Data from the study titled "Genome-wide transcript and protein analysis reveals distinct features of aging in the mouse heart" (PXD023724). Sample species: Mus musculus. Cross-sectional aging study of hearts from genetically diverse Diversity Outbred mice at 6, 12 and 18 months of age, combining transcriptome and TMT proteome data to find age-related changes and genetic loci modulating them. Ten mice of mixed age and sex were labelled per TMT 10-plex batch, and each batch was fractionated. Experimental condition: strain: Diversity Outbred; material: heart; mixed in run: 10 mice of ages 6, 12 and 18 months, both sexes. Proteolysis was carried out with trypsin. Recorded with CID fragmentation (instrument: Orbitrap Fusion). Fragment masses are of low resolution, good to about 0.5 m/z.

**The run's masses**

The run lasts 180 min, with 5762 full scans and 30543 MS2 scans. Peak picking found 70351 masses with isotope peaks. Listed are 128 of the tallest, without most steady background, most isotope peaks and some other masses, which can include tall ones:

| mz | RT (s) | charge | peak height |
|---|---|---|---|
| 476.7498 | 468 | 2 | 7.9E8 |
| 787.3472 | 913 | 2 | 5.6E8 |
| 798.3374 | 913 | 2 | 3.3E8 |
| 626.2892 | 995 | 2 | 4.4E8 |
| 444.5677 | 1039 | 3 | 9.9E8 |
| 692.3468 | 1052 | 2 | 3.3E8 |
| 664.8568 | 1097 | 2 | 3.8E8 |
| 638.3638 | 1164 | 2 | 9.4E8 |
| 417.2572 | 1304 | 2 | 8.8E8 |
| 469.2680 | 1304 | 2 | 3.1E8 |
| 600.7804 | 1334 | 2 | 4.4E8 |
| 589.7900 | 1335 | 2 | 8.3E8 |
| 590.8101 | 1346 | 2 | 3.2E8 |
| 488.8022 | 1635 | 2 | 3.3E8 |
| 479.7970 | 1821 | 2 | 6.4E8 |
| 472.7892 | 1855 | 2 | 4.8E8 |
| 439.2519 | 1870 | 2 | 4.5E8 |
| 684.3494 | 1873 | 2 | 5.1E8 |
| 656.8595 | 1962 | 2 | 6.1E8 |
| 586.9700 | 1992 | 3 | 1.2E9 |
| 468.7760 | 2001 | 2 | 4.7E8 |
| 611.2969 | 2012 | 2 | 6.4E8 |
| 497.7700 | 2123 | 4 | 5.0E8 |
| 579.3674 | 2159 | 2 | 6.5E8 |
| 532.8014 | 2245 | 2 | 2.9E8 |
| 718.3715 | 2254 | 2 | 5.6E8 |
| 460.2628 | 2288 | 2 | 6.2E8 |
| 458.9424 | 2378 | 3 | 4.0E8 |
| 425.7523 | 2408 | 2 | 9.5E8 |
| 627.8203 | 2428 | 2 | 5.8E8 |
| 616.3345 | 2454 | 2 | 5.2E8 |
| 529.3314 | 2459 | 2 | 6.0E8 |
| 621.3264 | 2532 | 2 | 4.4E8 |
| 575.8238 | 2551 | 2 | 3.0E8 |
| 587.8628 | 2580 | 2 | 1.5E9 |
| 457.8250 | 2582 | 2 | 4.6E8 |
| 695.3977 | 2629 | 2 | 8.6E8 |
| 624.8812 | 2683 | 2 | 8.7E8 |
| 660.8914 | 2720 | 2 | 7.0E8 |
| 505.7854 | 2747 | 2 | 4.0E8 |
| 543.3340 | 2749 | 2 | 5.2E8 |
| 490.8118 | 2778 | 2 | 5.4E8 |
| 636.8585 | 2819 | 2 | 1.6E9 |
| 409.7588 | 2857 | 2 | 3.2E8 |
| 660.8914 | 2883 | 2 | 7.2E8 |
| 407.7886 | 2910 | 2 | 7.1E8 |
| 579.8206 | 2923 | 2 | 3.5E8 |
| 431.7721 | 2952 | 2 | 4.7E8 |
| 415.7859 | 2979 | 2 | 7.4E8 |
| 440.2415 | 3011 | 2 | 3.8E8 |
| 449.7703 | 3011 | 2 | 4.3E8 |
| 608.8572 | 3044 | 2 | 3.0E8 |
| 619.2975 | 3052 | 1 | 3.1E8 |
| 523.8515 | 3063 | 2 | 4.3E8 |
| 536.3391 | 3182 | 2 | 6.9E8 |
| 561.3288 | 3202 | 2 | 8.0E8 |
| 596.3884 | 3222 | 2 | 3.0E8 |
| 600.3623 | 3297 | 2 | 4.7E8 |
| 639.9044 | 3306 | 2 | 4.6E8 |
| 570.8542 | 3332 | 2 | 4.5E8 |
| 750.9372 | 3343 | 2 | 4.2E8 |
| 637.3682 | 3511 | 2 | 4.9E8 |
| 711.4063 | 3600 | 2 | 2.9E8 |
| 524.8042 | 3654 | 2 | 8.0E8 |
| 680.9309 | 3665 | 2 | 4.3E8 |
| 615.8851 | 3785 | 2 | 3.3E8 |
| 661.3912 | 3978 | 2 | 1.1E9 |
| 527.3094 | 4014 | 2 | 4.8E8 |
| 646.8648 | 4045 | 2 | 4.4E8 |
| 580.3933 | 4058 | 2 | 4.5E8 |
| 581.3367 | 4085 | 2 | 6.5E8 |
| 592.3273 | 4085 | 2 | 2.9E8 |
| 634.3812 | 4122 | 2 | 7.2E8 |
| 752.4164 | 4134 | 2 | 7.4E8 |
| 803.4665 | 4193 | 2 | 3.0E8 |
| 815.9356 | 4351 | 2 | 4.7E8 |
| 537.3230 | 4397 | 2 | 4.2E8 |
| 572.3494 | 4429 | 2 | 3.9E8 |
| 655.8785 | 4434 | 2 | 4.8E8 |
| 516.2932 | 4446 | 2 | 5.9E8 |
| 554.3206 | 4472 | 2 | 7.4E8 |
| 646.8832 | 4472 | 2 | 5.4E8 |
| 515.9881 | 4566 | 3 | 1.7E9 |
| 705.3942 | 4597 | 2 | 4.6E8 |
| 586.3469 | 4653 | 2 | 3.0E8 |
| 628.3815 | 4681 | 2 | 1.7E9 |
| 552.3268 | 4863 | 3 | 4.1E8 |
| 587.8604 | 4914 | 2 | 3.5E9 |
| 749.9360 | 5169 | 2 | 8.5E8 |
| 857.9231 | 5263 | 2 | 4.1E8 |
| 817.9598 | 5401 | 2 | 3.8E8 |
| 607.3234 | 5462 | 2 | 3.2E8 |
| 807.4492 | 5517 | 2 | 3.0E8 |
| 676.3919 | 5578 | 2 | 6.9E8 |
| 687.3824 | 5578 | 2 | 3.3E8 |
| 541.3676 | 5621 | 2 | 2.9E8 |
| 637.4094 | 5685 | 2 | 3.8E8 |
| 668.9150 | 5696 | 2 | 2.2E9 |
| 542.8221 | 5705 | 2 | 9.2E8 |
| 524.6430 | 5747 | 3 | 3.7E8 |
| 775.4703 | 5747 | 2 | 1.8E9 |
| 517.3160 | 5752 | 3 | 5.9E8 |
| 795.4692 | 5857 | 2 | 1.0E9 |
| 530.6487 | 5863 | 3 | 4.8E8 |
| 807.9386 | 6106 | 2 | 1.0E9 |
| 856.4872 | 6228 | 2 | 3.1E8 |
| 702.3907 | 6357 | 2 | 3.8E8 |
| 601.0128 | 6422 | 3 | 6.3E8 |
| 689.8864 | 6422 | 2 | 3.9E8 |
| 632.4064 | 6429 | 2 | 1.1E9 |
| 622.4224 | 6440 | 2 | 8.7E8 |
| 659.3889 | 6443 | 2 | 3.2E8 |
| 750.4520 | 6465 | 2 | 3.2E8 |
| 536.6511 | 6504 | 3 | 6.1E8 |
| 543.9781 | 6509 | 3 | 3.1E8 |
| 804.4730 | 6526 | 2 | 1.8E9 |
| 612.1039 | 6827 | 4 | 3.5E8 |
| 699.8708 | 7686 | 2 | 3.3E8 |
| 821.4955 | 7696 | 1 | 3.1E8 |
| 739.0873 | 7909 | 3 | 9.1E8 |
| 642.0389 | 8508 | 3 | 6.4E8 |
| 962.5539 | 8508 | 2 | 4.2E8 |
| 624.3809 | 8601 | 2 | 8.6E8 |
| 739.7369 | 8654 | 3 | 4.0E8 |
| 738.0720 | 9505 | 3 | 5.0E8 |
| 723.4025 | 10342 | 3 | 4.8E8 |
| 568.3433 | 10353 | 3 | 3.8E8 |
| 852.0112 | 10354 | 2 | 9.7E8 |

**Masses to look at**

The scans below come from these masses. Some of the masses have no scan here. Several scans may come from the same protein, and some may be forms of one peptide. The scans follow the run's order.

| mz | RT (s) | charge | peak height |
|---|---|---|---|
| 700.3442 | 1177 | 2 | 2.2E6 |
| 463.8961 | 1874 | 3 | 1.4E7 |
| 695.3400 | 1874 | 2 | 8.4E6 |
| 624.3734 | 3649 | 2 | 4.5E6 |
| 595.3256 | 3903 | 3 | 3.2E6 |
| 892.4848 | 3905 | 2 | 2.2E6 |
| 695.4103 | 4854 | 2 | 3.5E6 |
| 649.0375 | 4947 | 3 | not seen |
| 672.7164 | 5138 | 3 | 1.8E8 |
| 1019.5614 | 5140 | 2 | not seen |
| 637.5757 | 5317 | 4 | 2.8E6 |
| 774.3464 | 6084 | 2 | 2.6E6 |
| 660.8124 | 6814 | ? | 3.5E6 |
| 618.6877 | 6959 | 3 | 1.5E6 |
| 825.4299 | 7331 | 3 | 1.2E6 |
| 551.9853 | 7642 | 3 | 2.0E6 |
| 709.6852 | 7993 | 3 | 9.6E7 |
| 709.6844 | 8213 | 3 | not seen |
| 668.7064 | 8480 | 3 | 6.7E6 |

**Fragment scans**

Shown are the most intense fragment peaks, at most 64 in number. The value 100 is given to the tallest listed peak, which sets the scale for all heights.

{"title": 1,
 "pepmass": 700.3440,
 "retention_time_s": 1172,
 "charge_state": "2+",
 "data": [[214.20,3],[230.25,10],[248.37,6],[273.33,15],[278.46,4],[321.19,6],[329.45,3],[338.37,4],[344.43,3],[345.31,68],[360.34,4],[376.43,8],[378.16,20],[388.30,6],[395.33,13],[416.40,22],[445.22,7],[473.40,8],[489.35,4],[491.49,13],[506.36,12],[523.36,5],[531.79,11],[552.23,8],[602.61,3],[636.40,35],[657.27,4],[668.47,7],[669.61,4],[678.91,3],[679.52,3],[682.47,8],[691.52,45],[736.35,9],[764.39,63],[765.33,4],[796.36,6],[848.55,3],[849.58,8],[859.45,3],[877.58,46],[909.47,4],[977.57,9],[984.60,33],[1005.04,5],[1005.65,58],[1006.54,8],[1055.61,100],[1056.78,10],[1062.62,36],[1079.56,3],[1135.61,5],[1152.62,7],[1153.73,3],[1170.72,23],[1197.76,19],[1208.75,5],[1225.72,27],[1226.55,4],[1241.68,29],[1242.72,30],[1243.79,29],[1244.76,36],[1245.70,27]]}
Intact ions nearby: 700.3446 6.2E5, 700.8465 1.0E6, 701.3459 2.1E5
What each peak is:
338.37 → y2
395.33 → y3
523.36 → y4
984.60 → y8
1055.61 → y9
345.31 → b1
416.40 → b2
473.40 → b3
877.58 → b6
1005.65 → b7
1062.62 → b8
1225.72 → b9
321.19 → y2-NH3
506.36 → y4-NH3
859.45 → b6-H2O
1208.75 → b9-NH3
388.30 → a2
849.58 → a6
977.57 → a7
636.40 → b4 or y5
764.39 → y6 or b5
691.52 → prec-H2O^2
1006.54 → b7 M+1
1056.78 → y9 M+1
1226.55 → b9 M+1
Top hit: [TMT6plex]-DAGM[Dioxidation]QLQGYR
Est. probability: 0.70
Could also be: none in contention

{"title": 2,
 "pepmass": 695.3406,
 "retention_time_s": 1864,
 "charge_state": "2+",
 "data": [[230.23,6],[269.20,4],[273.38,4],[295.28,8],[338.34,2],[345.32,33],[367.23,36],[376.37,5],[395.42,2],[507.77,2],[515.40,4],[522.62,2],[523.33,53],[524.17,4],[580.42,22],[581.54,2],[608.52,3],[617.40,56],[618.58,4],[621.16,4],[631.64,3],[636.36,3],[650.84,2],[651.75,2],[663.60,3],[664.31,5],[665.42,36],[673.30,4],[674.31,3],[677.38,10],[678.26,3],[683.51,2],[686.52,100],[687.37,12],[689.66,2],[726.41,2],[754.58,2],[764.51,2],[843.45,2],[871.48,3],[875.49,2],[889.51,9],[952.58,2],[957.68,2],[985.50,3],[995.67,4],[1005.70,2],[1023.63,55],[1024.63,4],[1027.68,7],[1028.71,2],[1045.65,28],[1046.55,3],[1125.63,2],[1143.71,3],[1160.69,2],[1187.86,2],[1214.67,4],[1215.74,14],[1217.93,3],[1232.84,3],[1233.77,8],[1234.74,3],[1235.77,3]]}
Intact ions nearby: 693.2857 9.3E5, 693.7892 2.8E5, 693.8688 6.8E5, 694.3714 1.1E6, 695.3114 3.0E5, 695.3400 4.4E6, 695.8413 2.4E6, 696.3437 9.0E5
What each peak is:
338.34 → y2
395.42 → y3
523.33 → y4
636.36 → y5
764.51 → y6
952.58 → y8
1023.63 → y9
367.23 → b1
754.58 → b5
995.67 → b7
1215.74 → b9
726.41 → a5
686.52 → prec-H2O^2
524.17 → y4 M+1
Top hit: [TMT6plex]-DAGMQLQGYR + a sodium ion in place of a proton (+21.982 Da) (site open)
Est. probability: 0.90
Could also be: none in contention

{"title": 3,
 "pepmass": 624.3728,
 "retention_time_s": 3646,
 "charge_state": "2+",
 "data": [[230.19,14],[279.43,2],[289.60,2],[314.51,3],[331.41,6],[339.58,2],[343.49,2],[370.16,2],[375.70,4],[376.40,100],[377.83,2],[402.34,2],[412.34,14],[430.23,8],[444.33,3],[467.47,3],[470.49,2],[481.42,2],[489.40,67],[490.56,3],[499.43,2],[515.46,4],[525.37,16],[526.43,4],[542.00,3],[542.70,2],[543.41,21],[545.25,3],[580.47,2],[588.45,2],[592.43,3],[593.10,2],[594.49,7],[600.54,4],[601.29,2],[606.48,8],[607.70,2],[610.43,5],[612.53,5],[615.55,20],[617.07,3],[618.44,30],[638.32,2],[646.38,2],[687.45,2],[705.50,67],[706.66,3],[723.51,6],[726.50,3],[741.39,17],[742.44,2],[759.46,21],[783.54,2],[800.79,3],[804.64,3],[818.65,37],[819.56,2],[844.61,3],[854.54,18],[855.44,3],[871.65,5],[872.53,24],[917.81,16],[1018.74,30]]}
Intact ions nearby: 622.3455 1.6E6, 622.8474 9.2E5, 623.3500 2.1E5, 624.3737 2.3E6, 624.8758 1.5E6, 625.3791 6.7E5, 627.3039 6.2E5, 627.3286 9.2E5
What each peak is:
376.40 → y1
489.40 → y2
618.44 → y3
705.50 → y4
818.65 → y5
917.81 → y6
1018.74 → y7
230.19 → b2
430.23 → b4
543.41 → b5
759.46 → b7
872.53 → b8
600.54 → y3-H2O
687.45 → y4-H2O
412.34 → b4-H2O
525.37 → b5-H2O
612.53 → b6-H2O
741.39 → b7-H2O
854.54 → b8-H2O
402.34 → a4
615.55 → prec-H2O^2
490.56 → y2 M+1
706.66 → y4 M+1
819.56 → y5 M+1
Top hit: TQTVLSELK[TMT6plex]
Est. probability: 0.99
Could also be: none in contention

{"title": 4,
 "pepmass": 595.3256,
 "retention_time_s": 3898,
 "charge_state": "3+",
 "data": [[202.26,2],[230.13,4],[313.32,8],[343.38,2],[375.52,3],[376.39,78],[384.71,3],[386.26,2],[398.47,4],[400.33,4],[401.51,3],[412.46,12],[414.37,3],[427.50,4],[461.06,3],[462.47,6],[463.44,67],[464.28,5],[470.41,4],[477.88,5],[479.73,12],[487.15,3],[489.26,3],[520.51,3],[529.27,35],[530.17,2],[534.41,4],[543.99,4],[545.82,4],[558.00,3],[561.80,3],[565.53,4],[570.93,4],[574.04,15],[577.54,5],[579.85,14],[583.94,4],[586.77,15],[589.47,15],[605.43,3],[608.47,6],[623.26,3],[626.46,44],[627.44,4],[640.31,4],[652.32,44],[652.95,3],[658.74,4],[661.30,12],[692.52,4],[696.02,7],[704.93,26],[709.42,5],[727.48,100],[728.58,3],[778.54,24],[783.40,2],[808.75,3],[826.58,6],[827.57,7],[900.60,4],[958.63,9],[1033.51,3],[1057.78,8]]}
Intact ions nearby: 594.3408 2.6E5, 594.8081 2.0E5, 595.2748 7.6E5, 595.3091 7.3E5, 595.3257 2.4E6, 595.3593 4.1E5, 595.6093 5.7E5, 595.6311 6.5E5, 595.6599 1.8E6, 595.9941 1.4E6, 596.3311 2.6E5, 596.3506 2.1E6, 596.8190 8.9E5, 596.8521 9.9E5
What each peak is:
376.39 → y1
463.44 → y2
626.46 → y3
727.48 → y4
826.58 → y5
400.33 → b2
827.57 → b6
958.63 → b7
1057.78 → b8
529.27 → b8^2
579.85 → b9^2
661.30 → b10^2
704.93 → b11^2
608.47 → y3-H2O
652.32 → b10-H2O^2
479.73 → y6^2 or b7^2
589.47 → prec-H2O^3
464.28 → y2 M+1
627.44 → y3 M+1
728.58 → y4 M+1
Top hit: [TMT6plex]-AVSPENMVTYSK[TMT6plex]
Est. probability: 0.99
Could also be: none in contention

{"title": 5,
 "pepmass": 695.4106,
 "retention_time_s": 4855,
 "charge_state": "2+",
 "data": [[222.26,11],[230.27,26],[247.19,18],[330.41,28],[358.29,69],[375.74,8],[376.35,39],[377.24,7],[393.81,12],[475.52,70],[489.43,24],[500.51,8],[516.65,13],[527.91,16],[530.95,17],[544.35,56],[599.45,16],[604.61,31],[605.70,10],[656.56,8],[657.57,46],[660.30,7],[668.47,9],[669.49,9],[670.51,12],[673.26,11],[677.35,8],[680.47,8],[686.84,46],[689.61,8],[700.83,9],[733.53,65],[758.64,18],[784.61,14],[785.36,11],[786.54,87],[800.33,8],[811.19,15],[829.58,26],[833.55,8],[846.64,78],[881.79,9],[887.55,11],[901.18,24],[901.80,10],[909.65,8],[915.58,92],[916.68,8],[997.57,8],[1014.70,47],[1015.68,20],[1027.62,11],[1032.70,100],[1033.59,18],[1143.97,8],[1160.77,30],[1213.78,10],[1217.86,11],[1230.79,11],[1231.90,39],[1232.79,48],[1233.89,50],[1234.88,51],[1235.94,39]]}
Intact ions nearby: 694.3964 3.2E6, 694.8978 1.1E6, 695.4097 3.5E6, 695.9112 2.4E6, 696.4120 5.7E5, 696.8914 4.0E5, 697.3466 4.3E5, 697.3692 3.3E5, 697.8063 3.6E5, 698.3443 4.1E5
What each peak is:
376.35 → y1
475.52 → y2
604.61 → y3
733.53 → y4
846.64 → y5
1032.70 → y6
358.29 → b1
544.35 → b2
657.57 → b3
786.54 → b4
915.58 → b5
1014.70 → b6
829.58 → y5-NH3
997.57 → b6-NH3
330.41 → a1
887.55 → a5
686.84 → prec-H2O^2
377.24 → y1 M+1
605.70 → y3 M+1
916.68 → b5 M+1
1033.59 → y6 M+1
Top hit: [TMT6plex]-QWLQ[Deamidated]EVK[TMT6plex]
Est. probability: 0.99
Could also be: none in contention

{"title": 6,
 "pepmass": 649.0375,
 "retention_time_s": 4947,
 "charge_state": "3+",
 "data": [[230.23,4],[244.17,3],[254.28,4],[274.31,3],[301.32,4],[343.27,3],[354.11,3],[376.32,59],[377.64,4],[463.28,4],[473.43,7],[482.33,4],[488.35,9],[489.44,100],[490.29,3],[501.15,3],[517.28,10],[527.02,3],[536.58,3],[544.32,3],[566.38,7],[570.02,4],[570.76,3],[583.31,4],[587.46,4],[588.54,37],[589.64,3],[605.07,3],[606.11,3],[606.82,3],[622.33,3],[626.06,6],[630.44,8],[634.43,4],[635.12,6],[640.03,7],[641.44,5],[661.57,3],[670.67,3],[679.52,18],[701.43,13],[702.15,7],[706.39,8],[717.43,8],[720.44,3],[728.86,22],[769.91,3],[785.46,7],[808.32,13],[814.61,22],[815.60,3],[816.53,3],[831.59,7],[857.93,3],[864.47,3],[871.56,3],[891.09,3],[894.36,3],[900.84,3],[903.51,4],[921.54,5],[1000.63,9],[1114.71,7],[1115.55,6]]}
What each peak is:
376.32 → y1
489.44 → y2
588.54 → y3
831.59 → y5
566.38 → y8^2
517.28 → b3
630.44 → b4
701.43 → b5
814.61 → b6
871.56 → b7
1000.63 → b8
1114.71 → b9
679.52 → b11^2
728.86 → b12^2
785.46 → b13^2
490.29 → y2 M+1
589.64 → y3 M+1
815.60 → b6 M+1
1115.55 → b9 M+1
Top hit: [TMT6plex]-SAELALGENNEVLK[TMT6plex]
Est. probability: 0.99
Could also be: none in contention

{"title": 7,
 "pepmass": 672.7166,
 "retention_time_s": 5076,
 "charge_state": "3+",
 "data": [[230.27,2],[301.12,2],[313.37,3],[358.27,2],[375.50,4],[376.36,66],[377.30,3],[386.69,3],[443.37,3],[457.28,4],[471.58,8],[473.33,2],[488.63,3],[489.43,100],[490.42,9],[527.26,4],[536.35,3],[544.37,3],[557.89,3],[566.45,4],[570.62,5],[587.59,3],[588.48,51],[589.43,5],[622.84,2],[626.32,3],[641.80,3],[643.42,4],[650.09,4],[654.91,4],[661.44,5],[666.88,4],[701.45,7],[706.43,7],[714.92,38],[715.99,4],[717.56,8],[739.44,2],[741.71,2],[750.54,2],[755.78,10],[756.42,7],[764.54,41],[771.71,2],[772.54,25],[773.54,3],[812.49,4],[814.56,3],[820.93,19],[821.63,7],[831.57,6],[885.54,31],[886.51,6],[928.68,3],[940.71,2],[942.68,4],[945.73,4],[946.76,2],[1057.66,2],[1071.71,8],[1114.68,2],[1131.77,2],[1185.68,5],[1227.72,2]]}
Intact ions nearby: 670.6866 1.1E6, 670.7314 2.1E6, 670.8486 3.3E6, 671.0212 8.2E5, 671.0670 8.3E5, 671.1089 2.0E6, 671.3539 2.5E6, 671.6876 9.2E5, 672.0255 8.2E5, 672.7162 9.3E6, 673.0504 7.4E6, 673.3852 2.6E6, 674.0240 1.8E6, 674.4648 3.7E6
Compared with scan 6, this peptide measures about 71.04 Da heavier. Shared peaks include that scan's y1, y2, y3, y5 and y8^2. Moved by the same mass: scan 6's b4 to 701.45 (b5 here), b5 to 772.54 (b6 here), b6 to 885.54 (b7 here), b7 to 942.68 (b8 here), b8 to 1071.71 (b9 here).
What each peak is:
376.36 → y1
489.43 → y2
588.48 → y3
717.56 → y4
831.57 → y5
945.73 → y6
473.33 → y6^2
1131.77 → y8
566.45 → y8^2
622.84 → y9^2
701.45 → b5
772.54 → b6
885.54 → b7
443.37 → b7^2
942.68 → b8
1071.71 → b9
536.35 → b9^2
1185.68 → b10
764.54 → b13^2
820.93 → b14^2
814.56 → y5-NH3
755.78 → b13-H2O^2
714.92 → b12^2 or y11^2
377.30 → y1 M+1
490.42 → y2 M+1
589.43 → y3 M+1
773.54 → b6 M+1
886.51 → b7 M+1
946.76 → y6 M+1
Top hit: [TMT6plex]-ASAELALGENNEVLK[TMT6plex]
Est. probability: 0.99
Could also be: none in contention

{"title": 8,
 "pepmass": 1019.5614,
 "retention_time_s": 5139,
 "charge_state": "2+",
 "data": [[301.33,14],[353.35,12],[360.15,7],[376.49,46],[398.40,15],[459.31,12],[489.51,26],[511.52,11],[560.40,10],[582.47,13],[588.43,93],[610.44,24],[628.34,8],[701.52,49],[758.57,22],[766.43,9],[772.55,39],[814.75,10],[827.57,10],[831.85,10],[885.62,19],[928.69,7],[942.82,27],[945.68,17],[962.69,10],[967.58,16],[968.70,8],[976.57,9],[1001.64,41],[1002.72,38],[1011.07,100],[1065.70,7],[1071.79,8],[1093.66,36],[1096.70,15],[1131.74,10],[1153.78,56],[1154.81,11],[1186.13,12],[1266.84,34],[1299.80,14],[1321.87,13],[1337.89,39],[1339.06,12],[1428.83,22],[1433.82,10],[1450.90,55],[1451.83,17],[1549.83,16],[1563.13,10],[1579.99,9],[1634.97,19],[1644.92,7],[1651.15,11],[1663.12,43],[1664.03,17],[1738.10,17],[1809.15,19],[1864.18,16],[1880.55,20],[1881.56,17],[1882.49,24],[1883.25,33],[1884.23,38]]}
Against scan 7, this peptide measures about 21.98 Da heavier. Recurring here: scan 7's b5, b6, b7, b8, y1, y2, y5 and y6. Moved by the same mass: scan 7's b9 to 1093.66, y8 to 1153.78.
What each peak is:
376.49 → y1
489.51 → y2
831.85 → y5
945.68 → y6
1096.70 → y7
1153.78 → y8
1266.84 → y9
1337.89 → y10
1450.90 → y11
1579.99 → y12
1651.15 → y13
1738.10 → y14
301.33 → b1
459.31 → b3
588.43 → b4
701.52 → b5
772.55 → b6
885.62 → b7
942.82 → b8
1093.66 → b9
1321.87 → b11
1549.83 → b13
1663.12 → b14
928.69 → y6-NH3
1433.82 → b12-NH3
1644.92 → b14-H2O
560.40 → a4
1065.70 → a9
1634.97 → a14
1154.81 → y8 M+1
1339.06 → y10 M+1
1451.83 → y11 M+1
1664.03 → b14 M+1
Top hit: [TMT6plex]-ASAELALGENNEVLK[TMT6plex] plus a sodium ion in place of a proton (+21.982 Da), site not determined
Est. probability: 0.90
Could also be: none in contention

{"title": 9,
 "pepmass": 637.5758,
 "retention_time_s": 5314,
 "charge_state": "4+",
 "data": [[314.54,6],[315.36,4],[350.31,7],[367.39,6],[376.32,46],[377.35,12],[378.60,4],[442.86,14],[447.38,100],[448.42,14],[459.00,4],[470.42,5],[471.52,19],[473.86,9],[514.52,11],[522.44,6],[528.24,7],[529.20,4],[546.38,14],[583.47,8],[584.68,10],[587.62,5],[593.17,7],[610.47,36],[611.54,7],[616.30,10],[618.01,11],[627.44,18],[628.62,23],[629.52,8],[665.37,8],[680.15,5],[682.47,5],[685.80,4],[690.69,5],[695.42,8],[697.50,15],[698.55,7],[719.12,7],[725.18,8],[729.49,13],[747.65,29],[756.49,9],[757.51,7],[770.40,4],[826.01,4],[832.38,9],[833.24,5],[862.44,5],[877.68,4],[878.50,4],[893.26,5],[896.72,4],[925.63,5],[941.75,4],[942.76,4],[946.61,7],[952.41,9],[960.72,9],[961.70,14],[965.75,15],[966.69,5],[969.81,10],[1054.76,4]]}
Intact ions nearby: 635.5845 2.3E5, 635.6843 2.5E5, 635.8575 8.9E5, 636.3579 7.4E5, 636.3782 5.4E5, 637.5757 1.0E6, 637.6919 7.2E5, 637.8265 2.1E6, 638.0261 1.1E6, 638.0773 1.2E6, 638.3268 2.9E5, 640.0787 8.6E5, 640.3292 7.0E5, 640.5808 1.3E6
What each peak is: none
Top hit: no peptide assigned

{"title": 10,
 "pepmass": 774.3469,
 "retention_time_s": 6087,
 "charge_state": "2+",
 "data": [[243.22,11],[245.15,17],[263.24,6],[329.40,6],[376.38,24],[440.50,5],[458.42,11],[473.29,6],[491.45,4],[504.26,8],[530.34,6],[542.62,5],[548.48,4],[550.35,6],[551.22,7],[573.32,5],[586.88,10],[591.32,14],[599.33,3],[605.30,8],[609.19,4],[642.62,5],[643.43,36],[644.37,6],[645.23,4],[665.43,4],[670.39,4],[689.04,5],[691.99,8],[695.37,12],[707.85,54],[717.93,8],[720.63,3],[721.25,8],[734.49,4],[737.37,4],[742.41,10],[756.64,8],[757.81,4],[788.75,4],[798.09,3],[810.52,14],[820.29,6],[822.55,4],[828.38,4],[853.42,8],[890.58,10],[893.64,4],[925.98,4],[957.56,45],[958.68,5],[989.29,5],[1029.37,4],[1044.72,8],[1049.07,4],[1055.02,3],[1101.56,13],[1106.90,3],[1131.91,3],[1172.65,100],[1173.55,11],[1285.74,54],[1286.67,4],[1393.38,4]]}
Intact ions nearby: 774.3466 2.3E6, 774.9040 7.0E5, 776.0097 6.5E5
What each peak is:
263.24 → y2
376.38 → y3
504.26 → y5
591.32 → y6
853.42 → y8
491.45 → b2
548.48 → b3
695.37 → b4
810.52 → b5
957.56 → b6
1044.72 → b7
1101.56 → b8
1172.65 → b9
1285.74 → b10
245.15 → y2-H2O
573.32 → y6-H2O
473.29 → b2-H2O
530.34 → b3-H2O
958.68 → b6 M+1
1173.55 → b9 M+1
1286.67 → b10 M+1
Top hit: [TMT6plex]-TC[Carbamidomethyl]GFDFSGALED
Est. probability: 0.99
Could also be: none in contention

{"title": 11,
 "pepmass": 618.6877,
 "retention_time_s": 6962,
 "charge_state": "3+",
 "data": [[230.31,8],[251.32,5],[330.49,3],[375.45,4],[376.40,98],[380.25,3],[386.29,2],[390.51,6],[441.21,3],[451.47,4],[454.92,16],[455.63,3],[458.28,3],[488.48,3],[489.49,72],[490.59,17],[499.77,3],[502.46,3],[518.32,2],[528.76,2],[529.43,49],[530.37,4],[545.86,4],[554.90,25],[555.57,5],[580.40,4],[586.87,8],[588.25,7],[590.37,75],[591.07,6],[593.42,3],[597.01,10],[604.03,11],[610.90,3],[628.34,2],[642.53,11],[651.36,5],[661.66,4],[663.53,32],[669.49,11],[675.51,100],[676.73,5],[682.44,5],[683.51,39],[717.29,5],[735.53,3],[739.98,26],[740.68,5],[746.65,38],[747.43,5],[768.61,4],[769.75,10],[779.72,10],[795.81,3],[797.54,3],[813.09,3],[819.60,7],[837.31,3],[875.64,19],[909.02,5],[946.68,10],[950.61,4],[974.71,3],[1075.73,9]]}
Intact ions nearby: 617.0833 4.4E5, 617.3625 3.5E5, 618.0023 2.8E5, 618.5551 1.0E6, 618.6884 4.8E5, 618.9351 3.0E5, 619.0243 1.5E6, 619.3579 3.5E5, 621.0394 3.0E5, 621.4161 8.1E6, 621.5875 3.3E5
What each peak is:
376.40 → y1
489.49 → y2
675.51 → y3
746.65 → y4
875.64 → y5
946.68 → y6
1075.73 → y7
663.53 → y9^2
529.43 → b3
642.53 → b4
779.72 → b5
454.92 → b6^2
554.90 → b8^2
590.37 → b9^2
683.51 → b10^2
739.98 → b11^2
530.37 → b3 M+1
Top hit: [TMT6plex]-LADLHEAEAWIK[TMT6plex]
Est. probability: 0.99
Could also be: none in contention

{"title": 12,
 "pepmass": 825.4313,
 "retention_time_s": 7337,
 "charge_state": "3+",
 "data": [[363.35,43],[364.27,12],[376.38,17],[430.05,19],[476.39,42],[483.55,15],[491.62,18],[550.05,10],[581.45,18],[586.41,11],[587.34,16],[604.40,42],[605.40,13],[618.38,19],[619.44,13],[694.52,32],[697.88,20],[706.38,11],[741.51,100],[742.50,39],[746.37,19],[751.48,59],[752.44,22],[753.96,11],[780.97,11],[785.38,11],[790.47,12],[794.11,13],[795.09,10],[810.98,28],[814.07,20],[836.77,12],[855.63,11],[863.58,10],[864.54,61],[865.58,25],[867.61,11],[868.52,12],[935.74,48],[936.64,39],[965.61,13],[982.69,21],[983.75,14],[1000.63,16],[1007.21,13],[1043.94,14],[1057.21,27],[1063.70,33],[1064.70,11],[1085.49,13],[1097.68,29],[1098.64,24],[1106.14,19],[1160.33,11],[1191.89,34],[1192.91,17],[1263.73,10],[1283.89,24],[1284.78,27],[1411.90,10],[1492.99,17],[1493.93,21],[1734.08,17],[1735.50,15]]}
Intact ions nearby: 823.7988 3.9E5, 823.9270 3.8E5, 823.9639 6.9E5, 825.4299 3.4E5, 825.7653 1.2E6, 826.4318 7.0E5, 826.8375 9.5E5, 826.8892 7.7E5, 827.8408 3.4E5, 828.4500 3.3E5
What each peak is:
363.35 → y3
476.39 → y4
604.40 → y5
741.51 → y6
982.69 → y8
1097.68 → y9
1283.89 → y10
1411.90 → y11
706.38 → y11^2
581.45 → b3
694.52 → b4
751.48 → b5
376.38 → b5^2
864.54 → b6
935.74 → b7
1063.70 → b8
1191.89 → b9
1492.99 → b11
810.98 → b12^2
1734.08 → b13
867.61 → b13^2
1085.49 → b17^2
586.41 → y5-H2O
965.61 → y8-NH3
587.34 → y5-NH3 or b9-H2O^2
364.27 → y3 M+1
605.40 → y5 M+1
742.50 → y6 M+1
752.44 → b5 M+1
865.58 → b6 M+1
983.75 → y8 M+1
1064.70 → b8 M+1
1098.64 → y9 M+1
1192.91 → b9 M+1
Top hit: [TMT6plex]-YSTIGLAQQWDQLHQLGMR
Est. probability: 0.99
Could also be: none in contention

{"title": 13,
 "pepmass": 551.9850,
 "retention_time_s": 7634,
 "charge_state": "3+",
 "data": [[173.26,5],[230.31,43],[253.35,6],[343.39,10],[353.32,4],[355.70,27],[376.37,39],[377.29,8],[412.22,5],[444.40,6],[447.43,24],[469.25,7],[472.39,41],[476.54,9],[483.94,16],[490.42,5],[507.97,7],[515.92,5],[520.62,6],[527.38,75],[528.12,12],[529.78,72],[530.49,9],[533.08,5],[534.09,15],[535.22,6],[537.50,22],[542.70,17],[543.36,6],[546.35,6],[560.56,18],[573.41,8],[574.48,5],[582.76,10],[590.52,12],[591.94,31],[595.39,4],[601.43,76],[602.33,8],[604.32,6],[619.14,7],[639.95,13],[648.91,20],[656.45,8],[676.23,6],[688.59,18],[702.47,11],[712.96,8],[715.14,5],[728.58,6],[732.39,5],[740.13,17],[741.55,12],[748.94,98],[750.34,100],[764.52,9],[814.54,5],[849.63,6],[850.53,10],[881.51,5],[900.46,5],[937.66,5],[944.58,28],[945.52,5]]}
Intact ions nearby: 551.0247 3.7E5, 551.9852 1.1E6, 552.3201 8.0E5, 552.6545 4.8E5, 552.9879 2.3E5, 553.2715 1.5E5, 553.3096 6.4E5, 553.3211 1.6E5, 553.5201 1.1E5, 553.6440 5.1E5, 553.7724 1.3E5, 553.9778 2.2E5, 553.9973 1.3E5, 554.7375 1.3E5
What each peak is:
376.37 → y1
447.43 → y2
560.56 → y3
688.59 → y4
527.38 → y7^2
591.94 → y8^2
656.45 → y9^2
343.39 → b1
472.39 → b2
601.43 → b3
702.47 → b4
483.94 → b6^2
604.32 → b8^2
639.95 → b9^2
595.39 → b8-H2O^2
444.40 → a2
573.41 → a3
377.29 → y1 M+1
602.33 → b3 M+1
Top hit: [TMT6plex]-LEETLEQLAK[TMT6plex] plus a sodium ion in place of a proton (+21.982 Da), site not determined
Est. probability: 0.45
Could also be: [TMT6plex]-LEETIEQLAK[TMT6plex], carrying a sodium ion in place of a proton (+21.982 Da) at an undetermined site - 0.45

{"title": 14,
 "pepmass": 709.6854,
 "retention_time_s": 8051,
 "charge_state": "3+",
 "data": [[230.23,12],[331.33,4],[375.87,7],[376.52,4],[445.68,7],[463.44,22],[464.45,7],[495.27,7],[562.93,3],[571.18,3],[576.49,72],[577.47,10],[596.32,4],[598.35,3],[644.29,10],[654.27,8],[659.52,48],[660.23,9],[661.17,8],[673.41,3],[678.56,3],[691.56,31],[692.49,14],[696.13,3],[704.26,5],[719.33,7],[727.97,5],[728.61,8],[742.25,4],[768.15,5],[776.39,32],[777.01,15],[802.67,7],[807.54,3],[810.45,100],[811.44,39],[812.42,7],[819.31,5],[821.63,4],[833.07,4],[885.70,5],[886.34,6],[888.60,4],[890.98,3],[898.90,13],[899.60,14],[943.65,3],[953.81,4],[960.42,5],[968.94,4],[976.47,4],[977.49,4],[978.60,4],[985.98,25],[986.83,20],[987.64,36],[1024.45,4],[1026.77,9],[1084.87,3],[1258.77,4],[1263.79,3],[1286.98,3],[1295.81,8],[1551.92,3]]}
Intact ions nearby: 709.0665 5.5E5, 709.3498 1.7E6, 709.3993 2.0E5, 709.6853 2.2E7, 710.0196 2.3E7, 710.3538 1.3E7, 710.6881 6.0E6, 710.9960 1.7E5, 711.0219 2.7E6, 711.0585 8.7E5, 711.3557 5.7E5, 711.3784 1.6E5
What each peak is:
376.52 → y1
463.44 → y2
576.49 → y3
691.56 → y4
1026.77 → y7
659.52 → y10^2
819.31 → y13^2
898.90 → y14^2
331.33 → b1
810.45 → b5
776.39 → b12^2
833.07 → b13^2
464.45 → y2 M+1
577.47 → y3 M+1
692.49 → y4 M+1
811.44 → b5 M+1
Top hit: [TMT6plex]-TC[Carbamidomethyl]GFDFSGALEDISK[TMT6plex] with a sodium ion in place of a proton (+21.982 Da); the site is not settled
Est. probability: 0.90
Could also be: none in contention

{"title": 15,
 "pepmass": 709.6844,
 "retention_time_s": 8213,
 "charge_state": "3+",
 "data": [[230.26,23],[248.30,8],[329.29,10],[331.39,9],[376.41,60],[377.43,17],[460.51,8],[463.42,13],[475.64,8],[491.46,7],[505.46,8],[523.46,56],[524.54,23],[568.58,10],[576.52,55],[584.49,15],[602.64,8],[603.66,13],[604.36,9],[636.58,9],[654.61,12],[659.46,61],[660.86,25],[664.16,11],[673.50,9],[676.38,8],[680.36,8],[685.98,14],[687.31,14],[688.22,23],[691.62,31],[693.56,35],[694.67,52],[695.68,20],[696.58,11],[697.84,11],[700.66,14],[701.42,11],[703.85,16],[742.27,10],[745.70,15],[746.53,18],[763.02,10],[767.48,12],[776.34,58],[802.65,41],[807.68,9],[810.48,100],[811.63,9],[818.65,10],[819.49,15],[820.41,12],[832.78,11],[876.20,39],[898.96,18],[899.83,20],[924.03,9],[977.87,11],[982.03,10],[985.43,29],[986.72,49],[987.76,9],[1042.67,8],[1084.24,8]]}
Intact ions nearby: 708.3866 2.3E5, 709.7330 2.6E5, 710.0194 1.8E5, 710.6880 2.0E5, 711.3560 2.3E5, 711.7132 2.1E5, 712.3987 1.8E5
The same precursor as scan 14, but 3 min later. A modification may sit on another residue here, which would move the fragments between the two sites. The peaks in common include that scan's b1, b12^2, y1, y2, y3, y4 and y14^2.
What each peak is:
376.41 → y1
463.42 → y2
576.52 → y3
691.62 → y4
898.96 → y14^2
331.39 → b1
491.46 → b2
654.61 → b10^2
776.34 → b12^2
673.50 → y4-H2O
767.48 → b12-H2O^2
703.85 → prec-H2O^3
377.43 → y1 M+1
Top hit: [TMT6plex]-TC[Carbamidomethyl]GFDFSGALEDISK[TMT6plex] + a sodium ion in place of a proton (+21.982 Da) (site open)
Est. probability: 0.90
Could also be: none in contention

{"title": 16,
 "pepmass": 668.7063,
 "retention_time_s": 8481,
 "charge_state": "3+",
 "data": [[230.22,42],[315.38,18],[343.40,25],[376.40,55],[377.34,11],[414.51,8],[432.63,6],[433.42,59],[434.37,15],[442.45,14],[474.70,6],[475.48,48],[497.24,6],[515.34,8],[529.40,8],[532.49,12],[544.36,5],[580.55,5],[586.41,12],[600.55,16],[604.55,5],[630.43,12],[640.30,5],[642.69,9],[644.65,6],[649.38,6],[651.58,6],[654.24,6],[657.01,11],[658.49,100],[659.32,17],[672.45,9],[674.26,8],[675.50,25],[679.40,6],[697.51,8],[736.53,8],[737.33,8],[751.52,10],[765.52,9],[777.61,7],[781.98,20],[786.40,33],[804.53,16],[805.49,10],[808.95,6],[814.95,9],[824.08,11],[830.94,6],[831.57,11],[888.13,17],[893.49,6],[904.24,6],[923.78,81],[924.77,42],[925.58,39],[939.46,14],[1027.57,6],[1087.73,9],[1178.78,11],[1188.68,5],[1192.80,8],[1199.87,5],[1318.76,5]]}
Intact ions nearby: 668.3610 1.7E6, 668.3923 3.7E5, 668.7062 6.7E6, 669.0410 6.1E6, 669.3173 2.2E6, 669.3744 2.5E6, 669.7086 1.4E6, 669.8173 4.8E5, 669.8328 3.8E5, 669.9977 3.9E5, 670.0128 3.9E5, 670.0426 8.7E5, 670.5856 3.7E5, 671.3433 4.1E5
What each peak is:
376.40 → y1
475.48 → y2
604.55 → y3
675.50 → y4
1199.87 → y8
600.55 → y8^2
674.26 → y9^2
781.98 → y11^2
831.57 → y12^2
343.40 → b1
442.45 → b2
529.40 → b3
658.49 → b4
1178.78 → b8
765.52 → b11^2
814.95 → b12^2
586.41 → y3-H2O
315.38 → a1
414.51 → a2
777.61 → a5
377.34 → y1 M+1
659.32 → b4 M+1
Top hit: [TMT6plex]-LVSEFPYIEAEVK[TMT6plex], carrying a sodium ion in place of a proton (+21.982 Da) at an undetermined site
Est. probability: 0.90
Could also be: none in contention

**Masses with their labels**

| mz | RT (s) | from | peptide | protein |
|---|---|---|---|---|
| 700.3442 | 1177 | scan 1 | [TMT6plex]-DAGM[Dioxidation]QLQGYR (uncertain) | Got2, if the peptide is right |
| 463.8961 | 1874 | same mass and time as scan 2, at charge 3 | [TMT6plex]-DAGMQLQGYR and a sodium ion in place of a proton (+21.982 Da), position not fixed by the fragments | Got2 |
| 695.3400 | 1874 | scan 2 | [TMT6plex]-DAGMQLQGYR with a sodium ion in place of a proton (+21.982 Da); the site is not settled | Got2 |
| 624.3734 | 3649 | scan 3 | TQTVLSELK[TMT6plex] | Slmap |
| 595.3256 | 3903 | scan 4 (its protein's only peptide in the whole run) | [TMT6plex]-AVSPENMVTYSK[TMT6plex] | Cd200 (rests on one peptide) |
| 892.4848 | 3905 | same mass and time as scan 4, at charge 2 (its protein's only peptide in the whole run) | [TMT6plex]-AVSPENMVTYSK[TMT6plex] | Cd200 (rests on one peptide) |
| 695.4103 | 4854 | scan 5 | [TMT6plex]-QWLQ[Deamidated]EVK[TMT6plex] | Got2 |
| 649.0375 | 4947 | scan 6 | [TMT6plex]-SAELALGENNEVLK[TMT6plex] | Got2 |
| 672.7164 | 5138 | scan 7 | [TMT6plex]-ASAELALGENNEVLK[TMT6plex] | Got2 |
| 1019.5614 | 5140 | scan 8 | [TMT6plex]-ASAELALGENNEVLK[TMT6plex] with a sodium ion in place of a proton (+21.982 Da) (unlocalised) | Got2 |
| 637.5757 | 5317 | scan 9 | not assigned | - |
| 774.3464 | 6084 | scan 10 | [TMT6plex]-TC[Carbamidomethyl]GFDFSGALED | Got2 |
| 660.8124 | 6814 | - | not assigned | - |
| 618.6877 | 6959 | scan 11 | [TMT6plex]-LADLHEAEAWIK[TMT6plex] | Spta1 |
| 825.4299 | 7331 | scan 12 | [TMT6plex]-YSTIGLAQQWDQLHQLGMR | Spta1 |
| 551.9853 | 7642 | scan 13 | [TMT6plex]-LEETLEQLAK[TMT6plex] and a sodium ion in place of a proton (+21.982 Da), position not fixed by the fragments (I or L uncertain) | Osbp (or a close relative) |
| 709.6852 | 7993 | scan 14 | [TMT6plex]-TC[Carbamidomethyl]GFDFSGALEDISK[TMT6plex] plus a sodium ion in place of a proton (+21.982 Da), site not determined | Got2 |
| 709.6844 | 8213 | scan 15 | [TMT6plex]-TC[Carbamidomethyl]GFDFSGALEDISK[TMT6plex] and a sodium ion in place of a proton (+21.982 Da), position not fixed by the fragments | Got2 |
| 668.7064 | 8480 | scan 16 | [TMT6plex]-LVSEFPYIEAEVK[TMT6plex], carrying a sodium ion in place of a proton (+21.982 Da) at an undetermined site | Gpd2 |

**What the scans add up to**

- Scans 2, 5, 6, 7, 8, 10, 14 and 15: 6 peptides of Aspartate aminotransferase, mitochondrial (Got2, P05202). These scans cover residues 108-122, 171-180, 186-200 and 339-345 of its 430 residues. Scan 1 may belong here too.
- Scans 11 and 12: 2 peptides of Spectrin alpha chain, erythrocytic 1 (Spta1, P08032). These scans cover residues 903-914 and 2229-2247 of its 2415 residues.